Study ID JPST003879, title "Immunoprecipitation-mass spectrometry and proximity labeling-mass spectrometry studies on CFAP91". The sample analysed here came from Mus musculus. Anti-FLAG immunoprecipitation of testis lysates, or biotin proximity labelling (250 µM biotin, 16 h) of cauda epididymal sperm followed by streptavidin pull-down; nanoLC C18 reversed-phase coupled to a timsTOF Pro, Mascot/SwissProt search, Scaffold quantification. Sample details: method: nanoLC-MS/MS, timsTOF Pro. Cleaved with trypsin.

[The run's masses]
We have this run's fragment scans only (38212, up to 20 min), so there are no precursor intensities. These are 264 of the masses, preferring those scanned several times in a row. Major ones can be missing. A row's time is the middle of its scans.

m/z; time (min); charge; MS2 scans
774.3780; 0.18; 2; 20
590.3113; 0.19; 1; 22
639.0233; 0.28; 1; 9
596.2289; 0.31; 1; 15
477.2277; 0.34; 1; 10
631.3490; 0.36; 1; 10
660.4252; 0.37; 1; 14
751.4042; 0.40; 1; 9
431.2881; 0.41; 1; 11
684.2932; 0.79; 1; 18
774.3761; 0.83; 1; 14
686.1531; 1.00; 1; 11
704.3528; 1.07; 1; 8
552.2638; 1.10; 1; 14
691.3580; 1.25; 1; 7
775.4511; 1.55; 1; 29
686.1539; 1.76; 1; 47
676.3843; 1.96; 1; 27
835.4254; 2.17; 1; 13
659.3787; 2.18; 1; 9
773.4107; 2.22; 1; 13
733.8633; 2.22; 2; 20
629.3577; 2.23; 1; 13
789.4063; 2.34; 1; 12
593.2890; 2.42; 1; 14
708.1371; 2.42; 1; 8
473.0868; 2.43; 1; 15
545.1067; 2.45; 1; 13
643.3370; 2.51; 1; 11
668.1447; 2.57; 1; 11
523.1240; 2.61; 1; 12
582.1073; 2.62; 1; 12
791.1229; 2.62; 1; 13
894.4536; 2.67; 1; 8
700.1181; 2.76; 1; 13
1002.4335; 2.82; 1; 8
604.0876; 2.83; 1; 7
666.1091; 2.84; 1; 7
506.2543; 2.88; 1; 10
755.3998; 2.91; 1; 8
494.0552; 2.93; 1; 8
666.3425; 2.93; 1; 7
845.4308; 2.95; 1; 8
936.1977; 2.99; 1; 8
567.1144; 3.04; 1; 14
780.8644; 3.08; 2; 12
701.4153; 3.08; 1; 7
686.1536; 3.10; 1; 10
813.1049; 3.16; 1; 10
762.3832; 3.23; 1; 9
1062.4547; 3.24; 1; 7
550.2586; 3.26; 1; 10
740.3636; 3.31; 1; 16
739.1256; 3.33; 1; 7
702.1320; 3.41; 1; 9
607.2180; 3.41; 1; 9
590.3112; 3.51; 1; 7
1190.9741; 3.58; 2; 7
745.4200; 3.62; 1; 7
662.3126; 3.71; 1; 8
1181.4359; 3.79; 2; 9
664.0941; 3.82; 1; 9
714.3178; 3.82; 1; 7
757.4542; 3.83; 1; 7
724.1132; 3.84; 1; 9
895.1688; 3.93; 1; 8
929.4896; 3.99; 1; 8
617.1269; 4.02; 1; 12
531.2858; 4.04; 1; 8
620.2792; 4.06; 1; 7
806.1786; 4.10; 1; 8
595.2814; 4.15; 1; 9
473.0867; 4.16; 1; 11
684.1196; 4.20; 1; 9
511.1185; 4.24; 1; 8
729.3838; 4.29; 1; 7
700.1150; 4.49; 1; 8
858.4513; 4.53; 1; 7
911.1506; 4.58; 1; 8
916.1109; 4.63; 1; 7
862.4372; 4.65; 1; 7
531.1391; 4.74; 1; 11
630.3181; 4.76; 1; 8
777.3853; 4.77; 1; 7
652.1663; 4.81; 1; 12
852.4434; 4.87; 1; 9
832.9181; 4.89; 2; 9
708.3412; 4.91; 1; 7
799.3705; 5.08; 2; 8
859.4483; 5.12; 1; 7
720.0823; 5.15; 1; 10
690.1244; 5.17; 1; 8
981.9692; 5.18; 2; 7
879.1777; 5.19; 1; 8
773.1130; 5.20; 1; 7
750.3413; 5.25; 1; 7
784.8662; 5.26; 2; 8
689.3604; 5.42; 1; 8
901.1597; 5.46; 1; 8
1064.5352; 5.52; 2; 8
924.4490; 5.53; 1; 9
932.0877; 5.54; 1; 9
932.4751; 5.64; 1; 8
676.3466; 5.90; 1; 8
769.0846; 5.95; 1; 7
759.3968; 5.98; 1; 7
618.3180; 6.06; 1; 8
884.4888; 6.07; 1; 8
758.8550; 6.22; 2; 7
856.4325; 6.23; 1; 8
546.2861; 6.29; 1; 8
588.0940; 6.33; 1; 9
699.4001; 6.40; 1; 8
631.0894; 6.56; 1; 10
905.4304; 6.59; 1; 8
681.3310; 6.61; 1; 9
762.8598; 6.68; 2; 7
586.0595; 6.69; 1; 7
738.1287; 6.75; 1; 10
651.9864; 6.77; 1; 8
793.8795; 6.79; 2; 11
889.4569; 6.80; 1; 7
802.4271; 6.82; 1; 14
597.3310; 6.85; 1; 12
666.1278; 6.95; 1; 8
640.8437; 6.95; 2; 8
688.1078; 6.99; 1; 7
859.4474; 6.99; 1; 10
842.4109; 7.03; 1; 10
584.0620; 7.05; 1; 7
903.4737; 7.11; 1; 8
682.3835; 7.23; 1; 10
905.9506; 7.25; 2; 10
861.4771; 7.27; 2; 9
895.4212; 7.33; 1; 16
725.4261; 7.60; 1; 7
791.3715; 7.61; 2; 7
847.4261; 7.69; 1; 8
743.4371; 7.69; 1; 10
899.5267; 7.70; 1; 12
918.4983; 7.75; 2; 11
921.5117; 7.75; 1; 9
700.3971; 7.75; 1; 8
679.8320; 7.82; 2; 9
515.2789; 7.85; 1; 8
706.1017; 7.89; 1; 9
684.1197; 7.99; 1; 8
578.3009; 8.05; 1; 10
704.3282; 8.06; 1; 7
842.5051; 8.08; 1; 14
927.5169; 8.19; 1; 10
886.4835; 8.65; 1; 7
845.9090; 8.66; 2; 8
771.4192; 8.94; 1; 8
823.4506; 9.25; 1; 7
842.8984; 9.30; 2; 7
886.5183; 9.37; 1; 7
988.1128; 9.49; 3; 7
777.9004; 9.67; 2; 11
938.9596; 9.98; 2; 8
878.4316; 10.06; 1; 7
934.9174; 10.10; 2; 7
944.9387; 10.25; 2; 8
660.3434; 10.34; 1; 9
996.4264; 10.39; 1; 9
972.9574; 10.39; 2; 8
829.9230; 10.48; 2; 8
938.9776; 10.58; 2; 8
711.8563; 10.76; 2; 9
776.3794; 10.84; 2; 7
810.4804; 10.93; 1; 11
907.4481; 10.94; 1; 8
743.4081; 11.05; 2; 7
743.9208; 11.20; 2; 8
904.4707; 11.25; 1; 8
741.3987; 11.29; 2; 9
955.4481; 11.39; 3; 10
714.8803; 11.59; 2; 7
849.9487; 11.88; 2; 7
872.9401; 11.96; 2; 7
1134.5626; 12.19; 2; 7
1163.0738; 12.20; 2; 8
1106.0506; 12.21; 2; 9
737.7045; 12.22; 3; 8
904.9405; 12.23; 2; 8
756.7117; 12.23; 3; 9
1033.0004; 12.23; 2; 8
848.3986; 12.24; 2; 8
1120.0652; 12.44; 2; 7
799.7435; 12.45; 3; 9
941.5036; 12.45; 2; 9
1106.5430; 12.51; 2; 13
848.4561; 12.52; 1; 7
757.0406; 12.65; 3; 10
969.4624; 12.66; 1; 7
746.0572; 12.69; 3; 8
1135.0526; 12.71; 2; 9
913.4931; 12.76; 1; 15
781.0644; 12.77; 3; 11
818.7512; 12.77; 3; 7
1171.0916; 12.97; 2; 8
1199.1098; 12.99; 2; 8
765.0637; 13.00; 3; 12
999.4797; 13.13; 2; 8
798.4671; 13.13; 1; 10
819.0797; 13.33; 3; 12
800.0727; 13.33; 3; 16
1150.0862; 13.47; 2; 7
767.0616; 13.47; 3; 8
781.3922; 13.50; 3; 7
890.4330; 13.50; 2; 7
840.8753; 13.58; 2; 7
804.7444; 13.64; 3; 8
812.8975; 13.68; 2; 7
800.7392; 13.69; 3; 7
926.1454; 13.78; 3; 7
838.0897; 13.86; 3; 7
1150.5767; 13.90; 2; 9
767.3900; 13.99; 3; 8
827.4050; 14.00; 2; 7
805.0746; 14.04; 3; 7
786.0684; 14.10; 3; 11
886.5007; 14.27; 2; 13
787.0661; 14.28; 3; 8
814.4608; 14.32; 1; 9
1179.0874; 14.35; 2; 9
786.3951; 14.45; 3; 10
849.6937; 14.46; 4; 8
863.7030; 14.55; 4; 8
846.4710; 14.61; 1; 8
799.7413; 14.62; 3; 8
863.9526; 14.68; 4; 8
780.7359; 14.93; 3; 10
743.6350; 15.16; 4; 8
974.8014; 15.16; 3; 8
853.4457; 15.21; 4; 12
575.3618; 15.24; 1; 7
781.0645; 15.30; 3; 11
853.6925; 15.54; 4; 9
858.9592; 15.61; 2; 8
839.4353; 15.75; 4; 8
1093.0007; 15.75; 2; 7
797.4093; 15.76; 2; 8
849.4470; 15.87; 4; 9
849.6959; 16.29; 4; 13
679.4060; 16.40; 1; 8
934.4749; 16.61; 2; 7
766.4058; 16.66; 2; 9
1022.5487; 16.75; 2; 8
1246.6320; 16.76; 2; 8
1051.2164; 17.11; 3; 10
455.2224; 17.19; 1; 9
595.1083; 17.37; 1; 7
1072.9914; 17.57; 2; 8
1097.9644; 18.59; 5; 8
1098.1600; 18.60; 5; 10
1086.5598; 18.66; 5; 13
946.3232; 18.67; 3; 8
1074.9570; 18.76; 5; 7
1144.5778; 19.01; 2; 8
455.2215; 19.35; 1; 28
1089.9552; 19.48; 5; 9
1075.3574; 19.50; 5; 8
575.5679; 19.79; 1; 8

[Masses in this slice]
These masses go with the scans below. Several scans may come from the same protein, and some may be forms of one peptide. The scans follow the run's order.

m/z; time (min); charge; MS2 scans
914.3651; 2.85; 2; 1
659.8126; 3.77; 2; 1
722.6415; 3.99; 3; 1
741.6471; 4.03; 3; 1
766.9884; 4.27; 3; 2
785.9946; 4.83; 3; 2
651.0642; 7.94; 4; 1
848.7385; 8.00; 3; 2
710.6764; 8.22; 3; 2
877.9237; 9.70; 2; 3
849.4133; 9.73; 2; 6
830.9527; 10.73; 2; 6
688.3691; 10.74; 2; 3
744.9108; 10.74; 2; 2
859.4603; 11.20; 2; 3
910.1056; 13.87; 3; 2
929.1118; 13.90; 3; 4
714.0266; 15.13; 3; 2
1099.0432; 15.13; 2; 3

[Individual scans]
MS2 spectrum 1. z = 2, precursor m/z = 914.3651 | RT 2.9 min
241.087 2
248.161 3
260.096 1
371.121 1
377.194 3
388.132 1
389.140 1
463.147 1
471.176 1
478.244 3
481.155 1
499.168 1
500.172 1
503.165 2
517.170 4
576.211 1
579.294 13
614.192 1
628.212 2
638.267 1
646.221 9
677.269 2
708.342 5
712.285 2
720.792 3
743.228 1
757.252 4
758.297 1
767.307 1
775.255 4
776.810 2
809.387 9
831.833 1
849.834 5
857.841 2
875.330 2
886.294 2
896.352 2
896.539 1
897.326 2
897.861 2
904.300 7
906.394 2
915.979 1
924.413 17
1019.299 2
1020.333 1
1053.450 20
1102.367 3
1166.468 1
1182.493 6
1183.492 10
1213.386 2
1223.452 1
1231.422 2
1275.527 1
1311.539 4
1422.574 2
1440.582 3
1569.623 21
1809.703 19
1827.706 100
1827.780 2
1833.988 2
Interpreted peaks:
y2 +TK: 248.161
y3 +E: 377.194
y4 +T: 478.244
y5 +T: 579.294
y6 +E: 708.342
y7 +T: 809.387
y8 +D: 924.413
y9 +E: 1053.450
y10 +E: 1182.493
y11 +E: 1311.539
y12 +E: 1440.582
y12++: 720.792
y13 +E: 1569.623
y14++ +E: 849.834
b3 +EEE: 388.132
b4 +E: 517.170
b5 +E: 646.221
b6 +E: 775.255
b7 +E: 904.300
y8-H2O: 906.394
y12-H2O: 1422.574
y12-NH3++: 712.285
y13-NH3++: 776.810
b2-H2O: 241.087
b4-H2O: 499.168
b5-H2O: 628.212
b6-H2O: 757.252
b7-H2O: 886.294
b9-H2O: 1102.367
b10-H2O: 1231.422
precursor: 1827.706
Proposed sequence: EEEEEEEDTETTETK
Conf.: 90%
Source protein: Cilia- and flagella-associated protein 251 (Cfap251, E9Q743)

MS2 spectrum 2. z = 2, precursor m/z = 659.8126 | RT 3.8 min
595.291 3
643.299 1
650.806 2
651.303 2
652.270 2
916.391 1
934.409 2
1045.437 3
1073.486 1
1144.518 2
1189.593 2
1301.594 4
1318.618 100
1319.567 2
Interpreted peaks:
y8: 934.409
y10 +VR: 1189.593
y10++: 595.291
b8: 916.391
b9 +E: 1045.437
b10 +V: 1144.518
y9-NH3: 1073.486
precursor-H2O++: 650.806
precursor-NH3++: 651.303
precursor: 1318.618
Proposed sequence: EVRGEEESEVR
Conf.: 90%
Source protein: Cilia- and flagella-associated protein 251 (Cfap251, E9Q743)

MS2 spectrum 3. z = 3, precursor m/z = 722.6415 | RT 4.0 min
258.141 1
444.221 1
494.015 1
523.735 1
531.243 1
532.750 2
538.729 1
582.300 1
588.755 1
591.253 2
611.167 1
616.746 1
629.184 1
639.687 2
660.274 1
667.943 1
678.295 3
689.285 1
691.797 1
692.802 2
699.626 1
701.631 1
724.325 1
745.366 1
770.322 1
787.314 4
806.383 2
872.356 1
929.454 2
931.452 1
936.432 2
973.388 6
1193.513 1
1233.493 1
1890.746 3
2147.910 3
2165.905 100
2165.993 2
Interpreted peaks:
y5: 591.253
y6 +S: 678.295
y7 +K: 806.383
y9++ +EE: 532.750
y10 +E: 1193.513
b7: 787.314
b8 +W: 973.388
b16: 1890.746
y2-H2O: 258.141
y6-H2O: 660.274
y9-H2O++: 523.735
y10-NH3++: 588.755
b15-H2O++: 872.356
precursor: 2165.905
Proposed sequence: GREEEEGWEEEKSGEEEK
Conf.: 90%
Source protein: Cilia- and flagella-associated protein 251 (Cfap251, E9Q743)

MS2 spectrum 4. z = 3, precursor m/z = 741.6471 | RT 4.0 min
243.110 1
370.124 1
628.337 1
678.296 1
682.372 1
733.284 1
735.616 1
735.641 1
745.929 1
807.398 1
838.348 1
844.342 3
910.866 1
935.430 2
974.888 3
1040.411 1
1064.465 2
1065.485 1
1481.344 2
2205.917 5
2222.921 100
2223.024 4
Interpreted peaks:
y6: 678.296
y8 +EK: 935.430
y9 +E: 1064.465
b7: 844.342
precursor-H2O+++: 735.641
precursor: 2222.921
Proposed sequence: (cam)-GREEEEGWEEEKSGEEEK
Conf.: 30%
Close rivals: another sequence or form (70%)
Source protein: Cilia- and flagella-associated protein 251 (Cfap251, E9Q743), if the peptide is right

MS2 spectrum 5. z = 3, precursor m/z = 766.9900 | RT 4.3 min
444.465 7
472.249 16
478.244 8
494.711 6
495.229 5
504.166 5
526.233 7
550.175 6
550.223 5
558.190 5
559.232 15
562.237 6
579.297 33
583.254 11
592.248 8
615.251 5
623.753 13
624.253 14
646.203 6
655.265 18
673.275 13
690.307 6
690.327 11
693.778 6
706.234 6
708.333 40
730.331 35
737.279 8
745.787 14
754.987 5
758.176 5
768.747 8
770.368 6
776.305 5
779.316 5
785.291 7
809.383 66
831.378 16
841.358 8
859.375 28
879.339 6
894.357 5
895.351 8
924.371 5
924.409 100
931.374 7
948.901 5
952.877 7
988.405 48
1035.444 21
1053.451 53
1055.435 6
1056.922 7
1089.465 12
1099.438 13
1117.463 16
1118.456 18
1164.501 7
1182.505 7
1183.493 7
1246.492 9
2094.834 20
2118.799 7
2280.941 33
Relative to scan 1, the neutral mass is about 471.23 Da heavier. The peaks in common include that scan's y4, y5, y6, y7, y8, y9 and y10. Moved by the same mass: scan 1's b3 to 859.375 (b7 here), b4 to 988.405 (b8 here), b5 to 1117.463 (b9 here), b6 to 1246.492 (b10 here).
Interpreted peaks:
y4: 478.244
y5 +T: 579.297
y6 +E: 708.333
y7 +T: 809.383
y8 +D: 924.409
y9 +E: 1053.451
y10 +E: 1182.505
y17++: 1056.922
b4: 472.249
b6 +EE: 730.331
b7 +E: 859.375
b8 +E: 988.405
b8++: 494.711
b9 +E: 1117.463
b9++: 559.232
b10 +E: 1246.492
b10++: 623.753
b12++ +ED: 745.787
y6-H2O: 690.327
y9-H2O: 1035.444
y13-H2O++: 776.305
y17-H2O: 2094.834
b7-H2O: 841.358
b9-H2O: 1099.438
b9-H2O++: 550.223
b12-NH3++: 737.279
b16-H2O++: 952.877
a7: 831.378
a9: 1089.465
b10++ isotope: 624.253
Proposed sequence: SVEREEEEEEEDTETTETK
Conf.: 99%
Source protein: Cilia- and flagella-associated protein 251 (Cfap251, E9Q743)

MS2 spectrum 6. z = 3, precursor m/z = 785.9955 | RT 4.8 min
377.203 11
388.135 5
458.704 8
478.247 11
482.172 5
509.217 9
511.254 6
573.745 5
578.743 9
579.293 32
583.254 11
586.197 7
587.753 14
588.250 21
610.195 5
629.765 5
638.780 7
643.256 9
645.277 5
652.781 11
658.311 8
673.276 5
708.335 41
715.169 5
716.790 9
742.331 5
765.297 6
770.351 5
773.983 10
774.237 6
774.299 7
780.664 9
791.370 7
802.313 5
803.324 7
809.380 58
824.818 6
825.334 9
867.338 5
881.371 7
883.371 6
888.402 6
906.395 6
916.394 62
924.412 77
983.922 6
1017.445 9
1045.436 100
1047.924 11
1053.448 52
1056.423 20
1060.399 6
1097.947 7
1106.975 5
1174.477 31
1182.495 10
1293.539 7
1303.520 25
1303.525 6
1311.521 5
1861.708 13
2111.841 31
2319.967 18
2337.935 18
Interpreted peaks:
y3 +ETK: 377.203
y4 +T: 478.247
y5 +T: 579.293
y6 +E: 708.335
y7 +T: 809.380
y8 +D: 924.412
y9 +E: 1053.448
y10 +E: 1182.495
y11 +E: 1311.521
b5: 658.311
b7 +EE: 916.394
b7++: 458.704
b8 +E: 1045.436
b9 +E: 1174.477
b9++: 587.753
b10 +E: 1303.525
b11++ +E: 716.790
b12++ +D: 774.299
b13++ +T: 824.818
y7-H2O: 791.370
y8-H2O: 906.395
y11-H2O: 1293.539
y17-H2O++: 1047.924
y18-NH3++: 1097.947
b4-H2O: 511.254
b9-H2O++: 578.743
b10-H2O++: 643.256
b12-H2O++: 765.297
b15-NH3: 1861.708
a7: 888.402
a8: 1017.445
int. EEE: 388.135
Proposed sequence: (cam)-SVEREEEEEEEDTETTETK
Conf.: 50%
Close rivals: SVE(cam)REEEEEEEDTETTETK (10%); SVERE(cam)EEEEEEDTETTETK (5%); another sequence or form (35%)
The peaks do not settle the modification site.
Source protein: Cilia- and flagella-associated protein 251 (Cfap251, E9Q743), if the peptide is right

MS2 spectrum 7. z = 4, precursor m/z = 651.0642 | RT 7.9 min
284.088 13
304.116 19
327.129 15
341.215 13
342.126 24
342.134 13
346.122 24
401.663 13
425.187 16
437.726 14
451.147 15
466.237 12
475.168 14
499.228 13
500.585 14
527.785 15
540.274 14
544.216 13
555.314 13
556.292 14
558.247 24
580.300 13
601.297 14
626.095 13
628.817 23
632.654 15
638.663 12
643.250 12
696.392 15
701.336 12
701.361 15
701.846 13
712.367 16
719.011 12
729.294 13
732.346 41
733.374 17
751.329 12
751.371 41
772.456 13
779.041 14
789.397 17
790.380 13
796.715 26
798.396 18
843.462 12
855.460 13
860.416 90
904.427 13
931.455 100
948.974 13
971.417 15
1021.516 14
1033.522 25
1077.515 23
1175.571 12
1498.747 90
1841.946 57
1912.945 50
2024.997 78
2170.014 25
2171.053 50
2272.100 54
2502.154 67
Interpreted peaks:
y7: 860.416
y8 +A: 931.455
y8++: 466.237
y12++: 701.361
y13 +P: 1498.747
y16 +SQK: 1841.946
y17 +A: 1912.945
y18++ +E: 1021.516
y19 +E: 2171.053
y20 +T: 2272.100
y22 +DD: 2502.154
y18-NH3: 2024.997
y19-NH3++: 1077.515
int. DTE: 346.122
int. DTEE: 475.168
Proposed sequence: VDDTEEASQKPEDILAQGKD(cam)EAR
Conf.: 30%
Close rivals: VDDTEEASQKPEDILAQGKDE(cam)AR (25%); VDDTEEASQKPEDILAQGK(cam)DEAR (15%); another sequence or form (30%)
The peaks do not settle the modification site.
Source protein: Cilia- and flagella-associated protein 251 (Cfap251, E9Q743), if the peptide is right

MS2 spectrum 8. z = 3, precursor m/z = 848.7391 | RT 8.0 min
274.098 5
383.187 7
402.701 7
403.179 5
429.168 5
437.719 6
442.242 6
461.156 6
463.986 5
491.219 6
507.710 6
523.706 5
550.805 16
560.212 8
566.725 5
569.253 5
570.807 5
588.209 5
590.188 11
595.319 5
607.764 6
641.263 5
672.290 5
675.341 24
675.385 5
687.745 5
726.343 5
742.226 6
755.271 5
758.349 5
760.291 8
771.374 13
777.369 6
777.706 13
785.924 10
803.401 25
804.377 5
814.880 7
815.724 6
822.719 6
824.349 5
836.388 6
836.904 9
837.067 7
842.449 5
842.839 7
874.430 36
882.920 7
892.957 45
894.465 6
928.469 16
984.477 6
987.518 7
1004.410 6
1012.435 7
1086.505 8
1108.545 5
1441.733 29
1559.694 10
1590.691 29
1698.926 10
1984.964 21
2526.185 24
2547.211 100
Interpreted peaks:
y6: 675.341
y7 +Q: 803.401
y8 +A: 874.430
y8++: 437.719
y9 +L: 987.518
y10++ +I: 550.805
y13 +PED: 1441.733
y16++ +SQK: 892.957
y17++ +A: 928.469
y18 +E: 1984.964
y21+++ +DTE: 777.369
b5: 560.212
b7 +EA: 760.291
y18-NH3++: 984.477
y21+++ isotope: 777.706
Proposed sequence: VDDTEEASQKPEDILAQGKDEAR
Conf.: 90%
Source protein: Cilia- and flagella-associated protein 251 (Cfap251, E9Q743)

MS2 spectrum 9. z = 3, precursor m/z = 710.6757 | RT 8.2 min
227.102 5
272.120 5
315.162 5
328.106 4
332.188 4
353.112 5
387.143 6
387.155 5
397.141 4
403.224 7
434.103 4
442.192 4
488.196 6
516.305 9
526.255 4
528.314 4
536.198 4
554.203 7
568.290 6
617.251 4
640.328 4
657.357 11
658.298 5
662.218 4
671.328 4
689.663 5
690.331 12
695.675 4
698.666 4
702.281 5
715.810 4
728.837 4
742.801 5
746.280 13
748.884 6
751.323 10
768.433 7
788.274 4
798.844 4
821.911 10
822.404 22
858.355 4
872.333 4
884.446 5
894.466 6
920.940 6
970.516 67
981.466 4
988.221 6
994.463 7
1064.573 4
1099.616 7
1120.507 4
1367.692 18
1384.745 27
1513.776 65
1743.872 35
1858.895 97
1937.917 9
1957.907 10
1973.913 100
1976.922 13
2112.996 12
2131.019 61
Interpreted peaks:
y3 +QGK: 332.188
y4 +A: 403.224
y5 +L: 516.305
y9: 970.516
y12++ +SQK: 657.357
y13 +A: 1384.745
y14 +E: 1513.776
y15++ +E: 821.911
y16 +T: 1743.872
y17 +D: 1858.895
y18 +D: 1973.913
b2 +(cam)-VD: 272.120
b3 +D: 387.155
b4 +T: 488.196
b5 +E: 617.251
b6 +E: 746.280
b13++: 751.323
y3-NH3: 315.162
y13-NH3: 1367.692
y14-NH3++: 748.884
y17-H2O++: 920.940
b13-NH3++: 742.801
b14-H2O++: 798.844
int. PE: 227.102
Proposed sequence: (cam)-VDDTEEASQKPEDILAQGK
Conf.: 85%
Close rivals: another sequence or form (15%)
Source protein: Cilia- and flagella-associated protein 251 (Cfap251, E9Q743)

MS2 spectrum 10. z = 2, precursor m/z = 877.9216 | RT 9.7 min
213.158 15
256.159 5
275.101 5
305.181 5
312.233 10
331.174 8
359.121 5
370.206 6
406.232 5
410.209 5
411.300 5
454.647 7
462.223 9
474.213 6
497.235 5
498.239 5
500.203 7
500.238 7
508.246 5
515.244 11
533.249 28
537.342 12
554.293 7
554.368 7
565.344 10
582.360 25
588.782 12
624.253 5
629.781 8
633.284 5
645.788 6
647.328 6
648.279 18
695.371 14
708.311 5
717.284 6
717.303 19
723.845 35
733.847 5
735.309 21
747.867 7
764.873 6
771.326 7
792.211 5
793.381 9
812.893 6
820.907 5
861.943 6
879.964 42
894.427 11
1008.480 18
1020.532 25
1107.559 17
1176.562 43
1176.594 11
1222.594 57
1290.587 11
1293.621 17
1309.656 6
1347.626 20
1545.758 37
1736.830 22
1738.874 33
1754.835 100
Interpreted peaks: no ion series assigned
Proposed sequence: unknown

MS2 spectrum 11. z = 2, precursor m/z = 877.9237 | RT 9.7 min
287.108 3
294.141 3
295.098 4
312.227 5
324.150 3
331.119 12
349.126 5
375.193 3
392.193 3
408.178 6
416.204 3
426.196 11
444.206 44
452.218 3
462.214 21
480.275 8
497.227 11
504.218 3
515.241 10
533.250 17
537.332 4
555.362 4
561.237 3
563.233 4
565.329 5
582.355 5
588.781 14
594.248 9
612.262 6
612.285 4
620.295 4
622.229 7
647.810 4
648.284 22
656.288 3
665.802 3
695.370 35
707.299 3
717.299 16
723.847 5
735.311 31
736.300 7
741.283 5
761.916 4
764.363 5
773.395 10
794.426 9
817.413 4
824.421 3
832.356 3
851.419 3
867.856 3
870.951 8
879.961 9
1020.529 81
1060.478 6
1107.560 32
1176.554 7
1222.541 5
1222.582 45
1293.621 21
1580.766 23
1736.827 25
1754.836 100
Interpreted peaks: no ion series assigned
Proposed sequence: unidentified

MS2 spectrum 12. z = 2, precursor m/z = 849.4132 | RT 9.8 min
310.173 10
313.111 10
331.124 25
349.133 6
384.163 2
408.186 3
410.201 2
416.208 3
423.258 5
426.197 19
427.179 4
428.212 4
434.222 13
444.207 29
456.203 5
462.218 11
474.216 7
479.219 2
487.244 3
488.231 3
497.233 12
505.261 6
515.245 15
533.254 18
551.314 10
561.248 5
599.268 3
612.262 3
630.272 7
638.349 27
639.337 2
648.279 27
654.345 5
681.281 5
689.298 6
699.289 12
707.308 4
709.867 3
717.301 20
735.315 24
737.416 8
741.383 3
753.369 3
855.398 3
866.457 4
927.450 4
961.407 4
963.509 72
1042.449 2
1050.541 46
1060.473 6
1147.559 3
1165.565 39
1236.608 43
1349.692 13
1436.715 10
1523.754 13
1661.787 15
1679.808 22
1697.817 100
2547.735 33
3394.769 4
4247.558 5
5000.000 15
Interpreted peaks:
y2 +YK: 310.173
y3 +I: 423.258
y4 +Q: 551.314
y5 +S: 638.349
y6 +V: 737.416
y7 +E: 866.457
y8 +P: 963.509
y9 +S: 1050.541
y10 +D: 1165.565
y11 +A: 1236.608
y12 +L: 1349.692
y13 +S: 1436.715
y14 +S: 1523.754
b4: 349.133
b5 +L: 462.218
b6 +A: 533.254
b7 +D: 648.279
b8 +S: 735.315
b10 +PE: 961.407
b11 +V: 1060.473
y10-H2O: 1147.559
y13-H2O++: 709.867
y14-H2O++: 753.369
b4-H2O: 331.124
b5-H2O: 444.207
b6-H2O: 515.245
b7-H2O: 630.272
b8-H2O: 717.301
a5: 434.222
a6: 505.261
precursor: 1697.817
int. PEVSQI: 654.345
Proposed sequence: SSSSLADSPEVSQIYK
Conf.: 99%
Source protein: Cilia- and flagella-associated protein 251 (Cfap251, E9Q743)

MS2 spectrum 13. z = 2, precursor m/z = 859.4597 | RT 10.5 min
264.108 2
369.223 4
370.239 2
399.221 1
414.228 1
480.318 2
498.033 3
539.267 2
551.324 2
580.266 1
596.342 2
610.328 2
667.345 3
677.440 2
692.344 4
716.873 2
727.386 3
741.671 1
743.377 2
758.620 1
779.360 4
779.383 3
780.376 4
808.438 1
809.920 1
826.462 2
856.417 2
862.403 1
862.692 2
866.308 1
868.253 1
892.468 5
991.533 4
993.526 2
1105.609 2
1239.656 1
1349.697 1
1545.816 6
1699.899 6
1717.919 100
Interpreted peaks:
y3 +PPR: 369.223
y5 +H(cam)E: 692.344
y6 +S: 779.383
y7 +I: 892.468
y8 +V: 991.533
y11++ +DNI: 667.345
y12++ +V: 716.873
y13 +L: 1545.816
b7: 727.386
b8 +V: 826.462
b12: 1349.697
precursor: 1717.919
Proposed sequence: TALVDNIVISH(cam)EPPR
Conf.: 55%
Close rivals: TALVDNIVISHE(cam)PPR (20%); another sequence or form (25%)
The peaks do not settle the modification site.
Source protein: Cilia- and flagella-associated protein 251 (Cfap251, E9Q743), if the peptide is right

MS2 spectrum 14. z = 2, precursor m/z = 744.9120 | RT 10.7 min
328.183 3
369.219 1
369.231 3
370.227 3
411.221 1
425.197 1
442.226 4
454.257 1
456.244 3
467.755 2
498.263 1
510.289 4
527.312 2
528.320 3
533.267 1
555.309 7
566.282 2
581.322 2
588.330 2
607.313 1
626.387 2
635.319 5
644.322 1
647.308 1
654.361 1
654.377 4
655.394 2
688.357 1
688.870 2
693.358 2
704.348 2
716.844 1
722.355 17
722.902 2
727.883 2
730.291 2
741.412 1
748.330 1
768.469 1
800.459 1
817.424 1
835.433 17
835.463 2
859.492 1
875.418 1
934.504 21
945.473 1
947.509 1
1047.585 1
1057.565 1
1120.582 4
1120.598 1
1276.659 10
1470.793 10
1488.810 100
Interpreted peaks:
y3 +PPR: 369.219
y4 +E: 498.263
y5 +H: 635.319
y6 +S: 722.355
y7 +I: 835.433
y8 +V: 934.504
y8++: 467.755
y9 +I: 1047.585
y10++ +N: 581.322
y11 +D: 1276.659
y12++ +V: 688.357
b3 +LVD: 328.183
b4 +N: 442.226
b5 +I: 555.309
b6 +V: 654.377
b10: 1120.598
y6-H2O: 704.348
y7-H2O: 817.424
b4-NH3: 425.197
a5: 527.312
precursor: 1488.810
Proposed sequence: LVDNIVISHEPPR
Conf.: 99%
Source protein: Cilia- and flagella-associated protein 251 (Cfap251, E9Q743)

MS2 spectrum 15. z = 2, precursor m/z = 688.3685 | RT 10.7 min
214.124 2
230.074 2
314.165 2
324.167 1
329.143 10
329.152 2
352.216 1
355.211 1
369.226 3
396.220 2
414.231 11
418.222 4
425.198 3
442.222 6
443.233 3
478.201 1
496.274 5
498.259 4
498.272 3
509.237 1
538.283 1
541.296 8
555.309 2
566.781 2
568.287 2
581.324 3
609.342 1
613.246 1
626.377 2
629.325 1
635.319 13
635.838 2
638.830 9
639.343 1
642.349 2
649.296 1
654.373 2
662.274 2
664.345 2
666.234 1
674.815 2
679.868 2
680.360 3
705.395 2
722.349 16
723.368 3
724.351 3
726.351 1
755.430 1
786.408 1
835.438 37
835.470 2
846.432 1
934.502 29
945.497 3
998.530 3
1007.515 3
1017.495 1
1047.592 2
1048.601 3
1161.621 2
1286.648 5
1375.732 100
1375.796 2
Compared with scan 14, this peptide measures about 113.09 Da lighter. Recurring here: that scan's y3, y4, y5, y6, y7, y8, y9 and y10++. Moved by the same mass: scan 14's b4 to 329.143 (b3 here), b5 to 442.222 (b4 here), b6 to 541.296 (b5 here), b10 to 1007.515 (b9 here).
Interpreted peaks:
y3 +PPR: 369.226
y4 +E: 498.272
y5 +H: 635.319
y6 +S: 722.349
y7 +I: 835.438
y7++: 418.222
y8 +V: 934.502
y9 +I: 1047.592
y10 +N: 1161.621
y10++: 581.324
y11++ +D: 638.830
b3 +VDN: 329.143
b4 +I: 442.222
b5 +V: 541.296
b6 +I: 654.373
b9 +SHE: 1007.515
b4-NH3: 425.198
a4: 414.231
precursor-NH3++: 679.868
precursor: 1375.732
int. DN: 230.074
Proposed sequence: VDNIVISHEPPR
Conf.: 99%
Source protein: Cilia- and flagella-associated protein 251 (Cfap251, E9Q743)

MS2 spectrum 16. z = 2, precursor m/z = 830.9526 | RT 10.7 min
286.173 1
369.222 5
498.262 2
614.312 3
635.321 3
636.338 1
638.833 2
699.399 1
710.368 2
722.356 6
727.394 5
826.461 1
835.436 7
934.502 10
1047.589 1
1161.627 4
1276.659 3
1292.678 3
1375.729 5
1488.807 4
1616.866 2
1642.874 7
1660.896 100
Compared with scan 14, this peptide measures about 172.08 Da heavier. Recurring here: that scan's y3, y4, y5, y6, y7, y8, y9 and y11. Shifted by that mass: scan 14's b4 to 614.312 (b6 here), b5 to 727.394 (b7 here), b6 to 826.461 (b8 here), b10 to 1292.678 (b12 here).
Interpreted peaks:
y3 +PPR: 369.222
y4 +E: 498.262
y5 +H: 635.321
y6 +S: 722.356
y7 +I: 835.436
y8 +V: 934.502
y9 +I: 1047.589
y10 +N: 1161.627
y11 +D: 1276.659
y11++: 638.833
y12 +V: 1375.729
y13 +L: 1488.807
b3 +TAL: 286.173
b6 +VDN: 614.312
b7 +I: 727.394
b8 +V: 826.461
b12: 1292.678
b7-NH3: 710.368
a7: 699.399
precursor: 1660.896
Proposed sequence: TALVDNIVISHEPPR
Conf.: 99%
Source protein: Cilia- and flagella-associated protein 251 (Cfap251, E9Q743)

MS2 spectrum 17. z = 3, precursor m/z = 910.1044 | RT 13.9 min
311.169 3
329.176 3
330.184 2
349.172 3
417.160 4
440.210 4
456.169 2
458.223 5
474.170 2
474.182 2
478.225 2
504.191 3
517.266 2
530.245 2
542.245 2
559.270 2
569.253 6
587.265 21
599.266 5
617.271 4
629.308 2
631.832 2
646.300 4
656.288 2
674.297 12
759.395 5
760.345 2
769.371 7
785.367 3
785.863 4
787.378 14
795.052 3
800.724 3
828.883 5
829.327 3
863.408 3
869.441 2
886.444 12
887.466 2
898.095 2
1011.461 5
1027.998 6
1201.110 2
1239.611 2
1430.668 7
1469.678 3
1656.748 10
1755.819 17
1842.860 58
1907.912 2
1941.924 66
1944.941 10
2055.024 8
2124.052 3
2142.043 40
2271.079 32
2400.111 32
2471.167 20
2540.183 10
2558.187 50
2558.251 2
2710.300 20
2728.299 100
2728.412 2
Interpreted peaks:
y3 +DSK: 349.172
y7: 863.408
y13++: 785.367
y14 +S: 1656.748
y14++: 828.883
y15 +V: 1755.819
y16 +S: 1842.860
y17 +V: 1941.924
y18 +L: 2055.024
y18++: 1027.998
y19 +S: 2142.043
y20 +E: 2271.079
y21 +E: 2400.111
y22 +A: 2471.167
y23 +S: 2558.187
b4: 329.176
b5 +E: 458.223
b6 +E: 587.265
b7 +S: 674.297
b8 +L: 787.378
b9 +V: 886.444
y19-H2O: 2124.052
y23-H2O: 2540.183
b4-H2O: 311.169
b5-H2O: 440.210
b6-H2O: 569.253
b7-H2O: 656.288
b8-H2O: 769.371
a6: 559.270
a7: 646.300
precursor: 2728.299
int. SAEE: 417.160
y13++ isotope: 785.863
Proposed sequence: GLSAEESLVSVSTEDTLFQKEEDSK
Conf.: 99%
Source protein: Cilia- and flagella-associated protein 251 (Cfap251, E9Q743)

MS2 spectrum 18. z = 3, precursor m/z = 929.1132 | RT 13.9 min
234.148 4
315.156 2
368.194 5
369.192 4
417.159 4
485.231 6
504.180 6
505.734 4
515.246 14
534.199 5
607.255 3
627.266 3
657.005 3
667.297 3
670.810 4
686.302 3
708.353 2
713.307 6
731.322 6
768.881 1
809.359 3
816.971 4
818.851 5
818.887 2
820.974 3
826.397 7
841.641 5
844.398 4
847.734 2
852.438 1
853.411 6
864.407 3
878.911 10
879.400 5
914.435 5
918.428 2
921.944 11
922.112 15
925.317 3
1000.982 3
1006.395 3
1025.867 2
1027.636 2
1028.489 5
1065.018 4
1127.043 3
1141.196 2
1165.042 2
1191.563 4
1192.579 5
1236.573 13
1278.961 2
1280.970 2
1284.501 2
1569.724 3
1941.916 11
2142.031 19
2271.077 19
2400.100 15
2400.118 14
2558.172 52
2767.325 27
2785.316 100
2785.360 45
Interpreted peaks:
y2 +SK: 234.148
y5 +EED: 607.255
y8++ +FQK: 505.734
y13: 1569.724
y16++ +SVS: 921.944
y17 +V: 1941.916
y19 +SL: 2142.031
y20 +E: 2271.077
y21 +E: 2400.118
y23 +SA: 2558.172
b5: 515.246
b7 +ES: 731.322
b8 +L: 844.398
y20-H2O++: 1127.043
y21-H2O++: 1191.563
b4-H2O: 368.194
b7-H2O: 713.307
b8-H2O: 826.397
precursor: 2785.316
int. SAEE: 417.159
Proposed sequence: (cam)-GLSAEESLVSVSTEDTLFQKEEDSK
Conf.: 40%
Close rivals: another sequence or form (60%)
Source protein: Cilia- and flagella-associated protein 251 (Cfap251, E9Q743), if the peptide is right

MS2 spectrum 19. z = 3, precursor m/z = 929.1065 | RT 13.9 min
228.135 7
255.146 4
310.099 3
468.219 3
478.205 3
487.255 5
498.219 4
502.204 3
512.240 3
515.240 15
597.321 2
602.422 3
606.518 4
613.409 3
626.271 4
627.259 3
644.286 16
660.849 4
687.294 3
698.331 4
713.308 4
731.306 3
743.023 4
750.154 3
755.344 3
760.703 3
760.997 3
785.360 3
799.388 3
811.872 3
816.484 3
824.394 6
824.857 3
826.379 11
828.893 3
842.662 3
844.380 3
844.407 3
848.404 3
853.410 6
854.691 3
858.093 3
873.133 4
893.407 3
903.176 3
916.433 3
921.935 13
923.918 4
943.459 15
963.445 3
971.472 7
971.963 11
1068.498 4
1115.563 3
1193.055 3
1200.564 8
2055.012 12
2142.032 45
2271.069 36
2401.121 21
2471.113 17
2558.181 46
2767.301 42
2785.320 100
Interpreted peaks:
y4: 478.205
y13++: 785.360
y14++ +S: 828.893
y16++ +SV: 921.935
y17++ +V: 971.472
y18 +L: 2055.012
y19 +S: 2142.032
y20 +E: 2271.069
y21++ +E: 1200.564
y22+++ +A: 824.394
y23 +S: 2558.181
b2 +(cam)-GL: 228.135
b5 +SAE: 515.240
b6 +E: 644.286
b7 +S: 731.306
b8 +L: 844.407
b9 +V: 943.459
b6-H2O: 626.271
b7-H2O: 713.308
b8-H2O: 826.379
precursor: 2785.320
Proposed sequence: (cam)-GLSAEESLVSVSTEDTLFQKEEDSK
Conf.: 40%
Close rivals: another sequence or form (60%)
Source protein: Cilia- and flagella-associated protein 251 (Cfap251, E9Q743), if the peptide is right

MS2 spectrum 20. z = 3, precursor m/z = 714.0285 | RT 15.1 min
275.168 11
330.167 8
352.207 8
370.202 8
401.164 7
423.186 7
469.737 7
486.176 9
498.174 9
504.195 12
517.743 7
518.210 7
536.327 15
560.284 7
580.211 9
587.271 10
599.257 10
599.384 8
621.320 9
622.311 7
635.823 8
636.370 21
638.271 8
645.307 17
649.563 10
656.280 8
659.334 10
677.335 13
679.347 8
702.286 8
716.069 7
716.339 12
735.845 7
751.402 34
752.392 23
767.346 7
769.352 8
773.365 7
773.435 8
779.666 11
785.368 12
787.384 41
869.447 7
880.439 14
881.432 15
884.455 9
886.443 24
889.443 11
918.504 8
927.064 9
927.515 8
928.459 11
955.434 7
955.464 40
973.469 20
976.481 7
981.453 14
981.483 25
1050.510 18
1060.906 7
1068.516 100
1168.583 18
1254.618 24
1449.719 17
Against scan 17, the neutral mass is about 588.23 Da lighter. Shared peaks include that scan's b6, b8 and b9. Moved by the same mass: that scan's y14 to 1068.516 (y9 here), y16 to 1254.618 (y11 here).
Interpreted peaks:
y2 +QK: 275.168
y5 +TLF: 636.370
y6 +D: 751.402
y7 +E: 880.439
y8 +T: 981.483
y9 +S: 1068.516
y11 +SV: 1254.618
y12++ +V: 677.335
b6: 587.271
b8 +SL: 787.384
b9 +V: 886.443
b10 +S: 973.469
y9-H2O: 1050.510
y13-NH3: 1449.719
y18-H2O++: 976.481
b7-H2O: 656.280
b10-H2O: 955.464
int. ESL: 330.167
Proposed sequence: GLSAEESLVSVSTEDTLFQK
Conf.: 99%
Source protein: Cilia- and flagella-associated protein 251 (Cfap251, E9Q743)

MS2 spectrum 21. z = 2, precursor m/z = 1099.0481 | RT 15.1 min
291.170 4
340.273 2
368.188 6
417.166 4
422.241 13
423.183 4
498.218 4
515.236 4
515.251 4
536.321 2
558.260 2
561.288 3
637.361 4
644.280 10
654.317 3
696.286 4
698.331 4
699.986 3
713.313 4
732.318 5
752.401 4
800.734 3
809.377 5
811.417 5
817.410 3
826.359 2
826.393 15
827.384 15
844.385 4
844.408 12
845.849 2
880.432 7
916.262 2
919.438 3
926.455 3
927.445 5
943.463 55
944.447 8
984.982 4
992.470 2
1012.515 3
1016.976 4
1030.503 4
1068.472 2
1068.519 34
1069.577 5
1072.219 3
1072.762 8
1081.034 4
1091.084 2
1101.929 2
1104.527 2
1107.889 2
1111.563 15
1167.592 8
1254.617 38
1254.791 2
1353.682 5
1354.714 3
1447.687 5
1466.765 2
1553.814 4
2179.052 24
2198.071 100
Interpreted peaks:
y3 +FQK: 422.241
y7: 880.432
y9 +ST: 1068.519
y10 +V: 1167.592
y11 +S: 1254.617
y12 +V: 1353.682
y13 +L: 1466.765
y14 +S: 1553.814
b5: 515.251
b6 +E: 644.280
b8 +SL: 844.408
b9 +V: 943.463
b10 +S: 1030.503
b4-H2O: 368.188
b7-H2O: 713.313
b8-H2O: 826.393
b10-H2O: 1012.515
b11-H2O: 1111.563
Proposed sequence: (cam)-GLSAEESLVSVSTEDTLFQK
Conf.: 35%
Close rivals: another sequence or form (65%)
Source protein: Cilia- and flagella-associated protein 251 (Cfap251, E9Q743), if the peptide is right

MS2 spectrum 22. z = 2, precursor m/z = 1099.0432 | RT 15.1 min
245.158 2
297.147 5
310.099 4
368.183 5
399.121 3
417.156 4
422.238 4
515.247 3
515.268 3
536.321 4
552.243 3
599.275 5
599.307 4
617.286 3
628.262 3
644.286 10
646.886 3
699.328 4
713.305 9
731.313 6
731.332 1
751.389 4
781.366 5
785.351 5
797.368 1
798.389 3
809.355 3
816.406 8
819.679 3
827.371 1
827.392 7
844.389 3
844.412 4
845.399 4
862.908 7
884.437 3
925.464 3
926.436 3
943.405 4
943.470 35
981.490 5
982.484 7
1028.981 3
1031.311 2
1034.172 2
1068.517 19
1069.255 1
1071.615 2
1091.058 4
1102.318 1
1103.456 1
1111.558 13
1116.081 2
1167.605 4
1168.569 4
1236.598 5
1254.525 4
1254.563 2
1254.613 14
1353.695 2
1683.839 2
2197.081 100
Relative to scan 20, this peptide measures about 57.01 Da heavier. The peaks in common include scan 20's y6, y8, y9 and y11. Shifted by that mass: that scan's b6 to 644.286, b9 to 943.470.
Interpreted peaks:
y3 +FQK: 422.238
y6 +DTL: 751.389
y8 +TE: 981.490
y9 +S: 1068.517
y10 +V: 1167.605
y11 +S: 1254.613
y12 +V: 1353.695
b5: 515.247
b6 +E: 644.286
b7 +S: 731.313
b8 +L: 844.412
b9 +V: 943.470
y11-H2O: 1236.598
b7-H2O: 713.305
b9-H2O: 925.464
b11-H2O: 1111.558
a8: 816.406
precursor: 2197.081
Proposed sequence: (cam)-GLSAEESLVSVSTEDTLFQK
Conf.: 65%
Close rivals: another sequence or form (35%)
Source protein: Cilia- and flagella-associated protein 251 (Cfap251, E9Q743), if the peptide is right

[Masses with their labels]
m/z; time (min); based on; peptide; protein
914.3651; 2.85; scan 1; EEEEEEEDTETTETK; Cfap251
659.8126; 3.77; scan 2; EVRGEEESEVR; Cfap251
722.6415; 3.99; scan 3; GREEEEGWEEEKSGEEEK; Cfap251
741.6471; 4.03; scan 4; (cam)-GREEEEGWEEEKSGEEEK (only a guess); Cfap251, if the peptide is right
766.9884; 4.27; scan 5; SVEREEEEEEEDTETTETK; Cfap251
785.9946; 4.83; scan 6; (cam)-SVEREEEEEEEDTETTETK (only a guess); Cfap251, if the peptide is right
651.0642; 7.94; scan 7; VDDTEEASQKPEDILAQGKD(cam)EAR (only a guess); Cfap251, if the peptide is right
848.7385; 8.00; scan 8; VDDTEEASQKPEDILAQGKDEAR; Cfap251
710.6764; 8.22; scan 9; (cam)-VDDTEEASQKPEDILAQGK; Cfap251
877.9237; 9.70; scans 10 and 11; unassigned; -
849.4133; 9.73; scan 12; SSSSLADSPEVSQIYK; Cfap251
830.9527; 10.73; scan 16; TALVDNIVISHEPPR; Cfap251
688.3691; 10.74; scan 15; VDNIVISHEPPR; Cfap251
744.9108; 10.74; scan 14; LVDNIVISHEPPR; Cfap251
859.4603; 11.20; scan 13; TALVDNIVISH(cam)EPPR (uncertain); Cfap251, if the peptide is right
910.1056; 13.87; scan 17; GLSAEESLVSVSTEDTLFQKEEDSK; Cfap251
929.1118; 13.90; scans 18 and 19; (cam)-GLSAEESLVSVSTEDTLFQKEEDSK (only a guess); Cfap251, if the peptide is right
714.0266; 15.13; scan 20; GLSAEESLVSVSTEDTLFQK; Cfap251
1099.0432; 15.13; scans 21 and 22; (cam)-GLSAEESLVSVSTEDTLFQK (uncertain); Cfap251, if the peptide is right

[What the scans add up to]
- Scans 1, 2, 3, 5, 8, 9, 12, 14, 15, 16, 17 and 20: 12 peptides of Cilia- and flagella-associated protein 251 (Cfap251, E9Q743). These scans cover residues 198-226, 266-284, 299-329, 335-357 and 371-395 of its 1299 residues. Scans 4, 6, 7, 13, 18, 19, 21 and 22 may belong here too.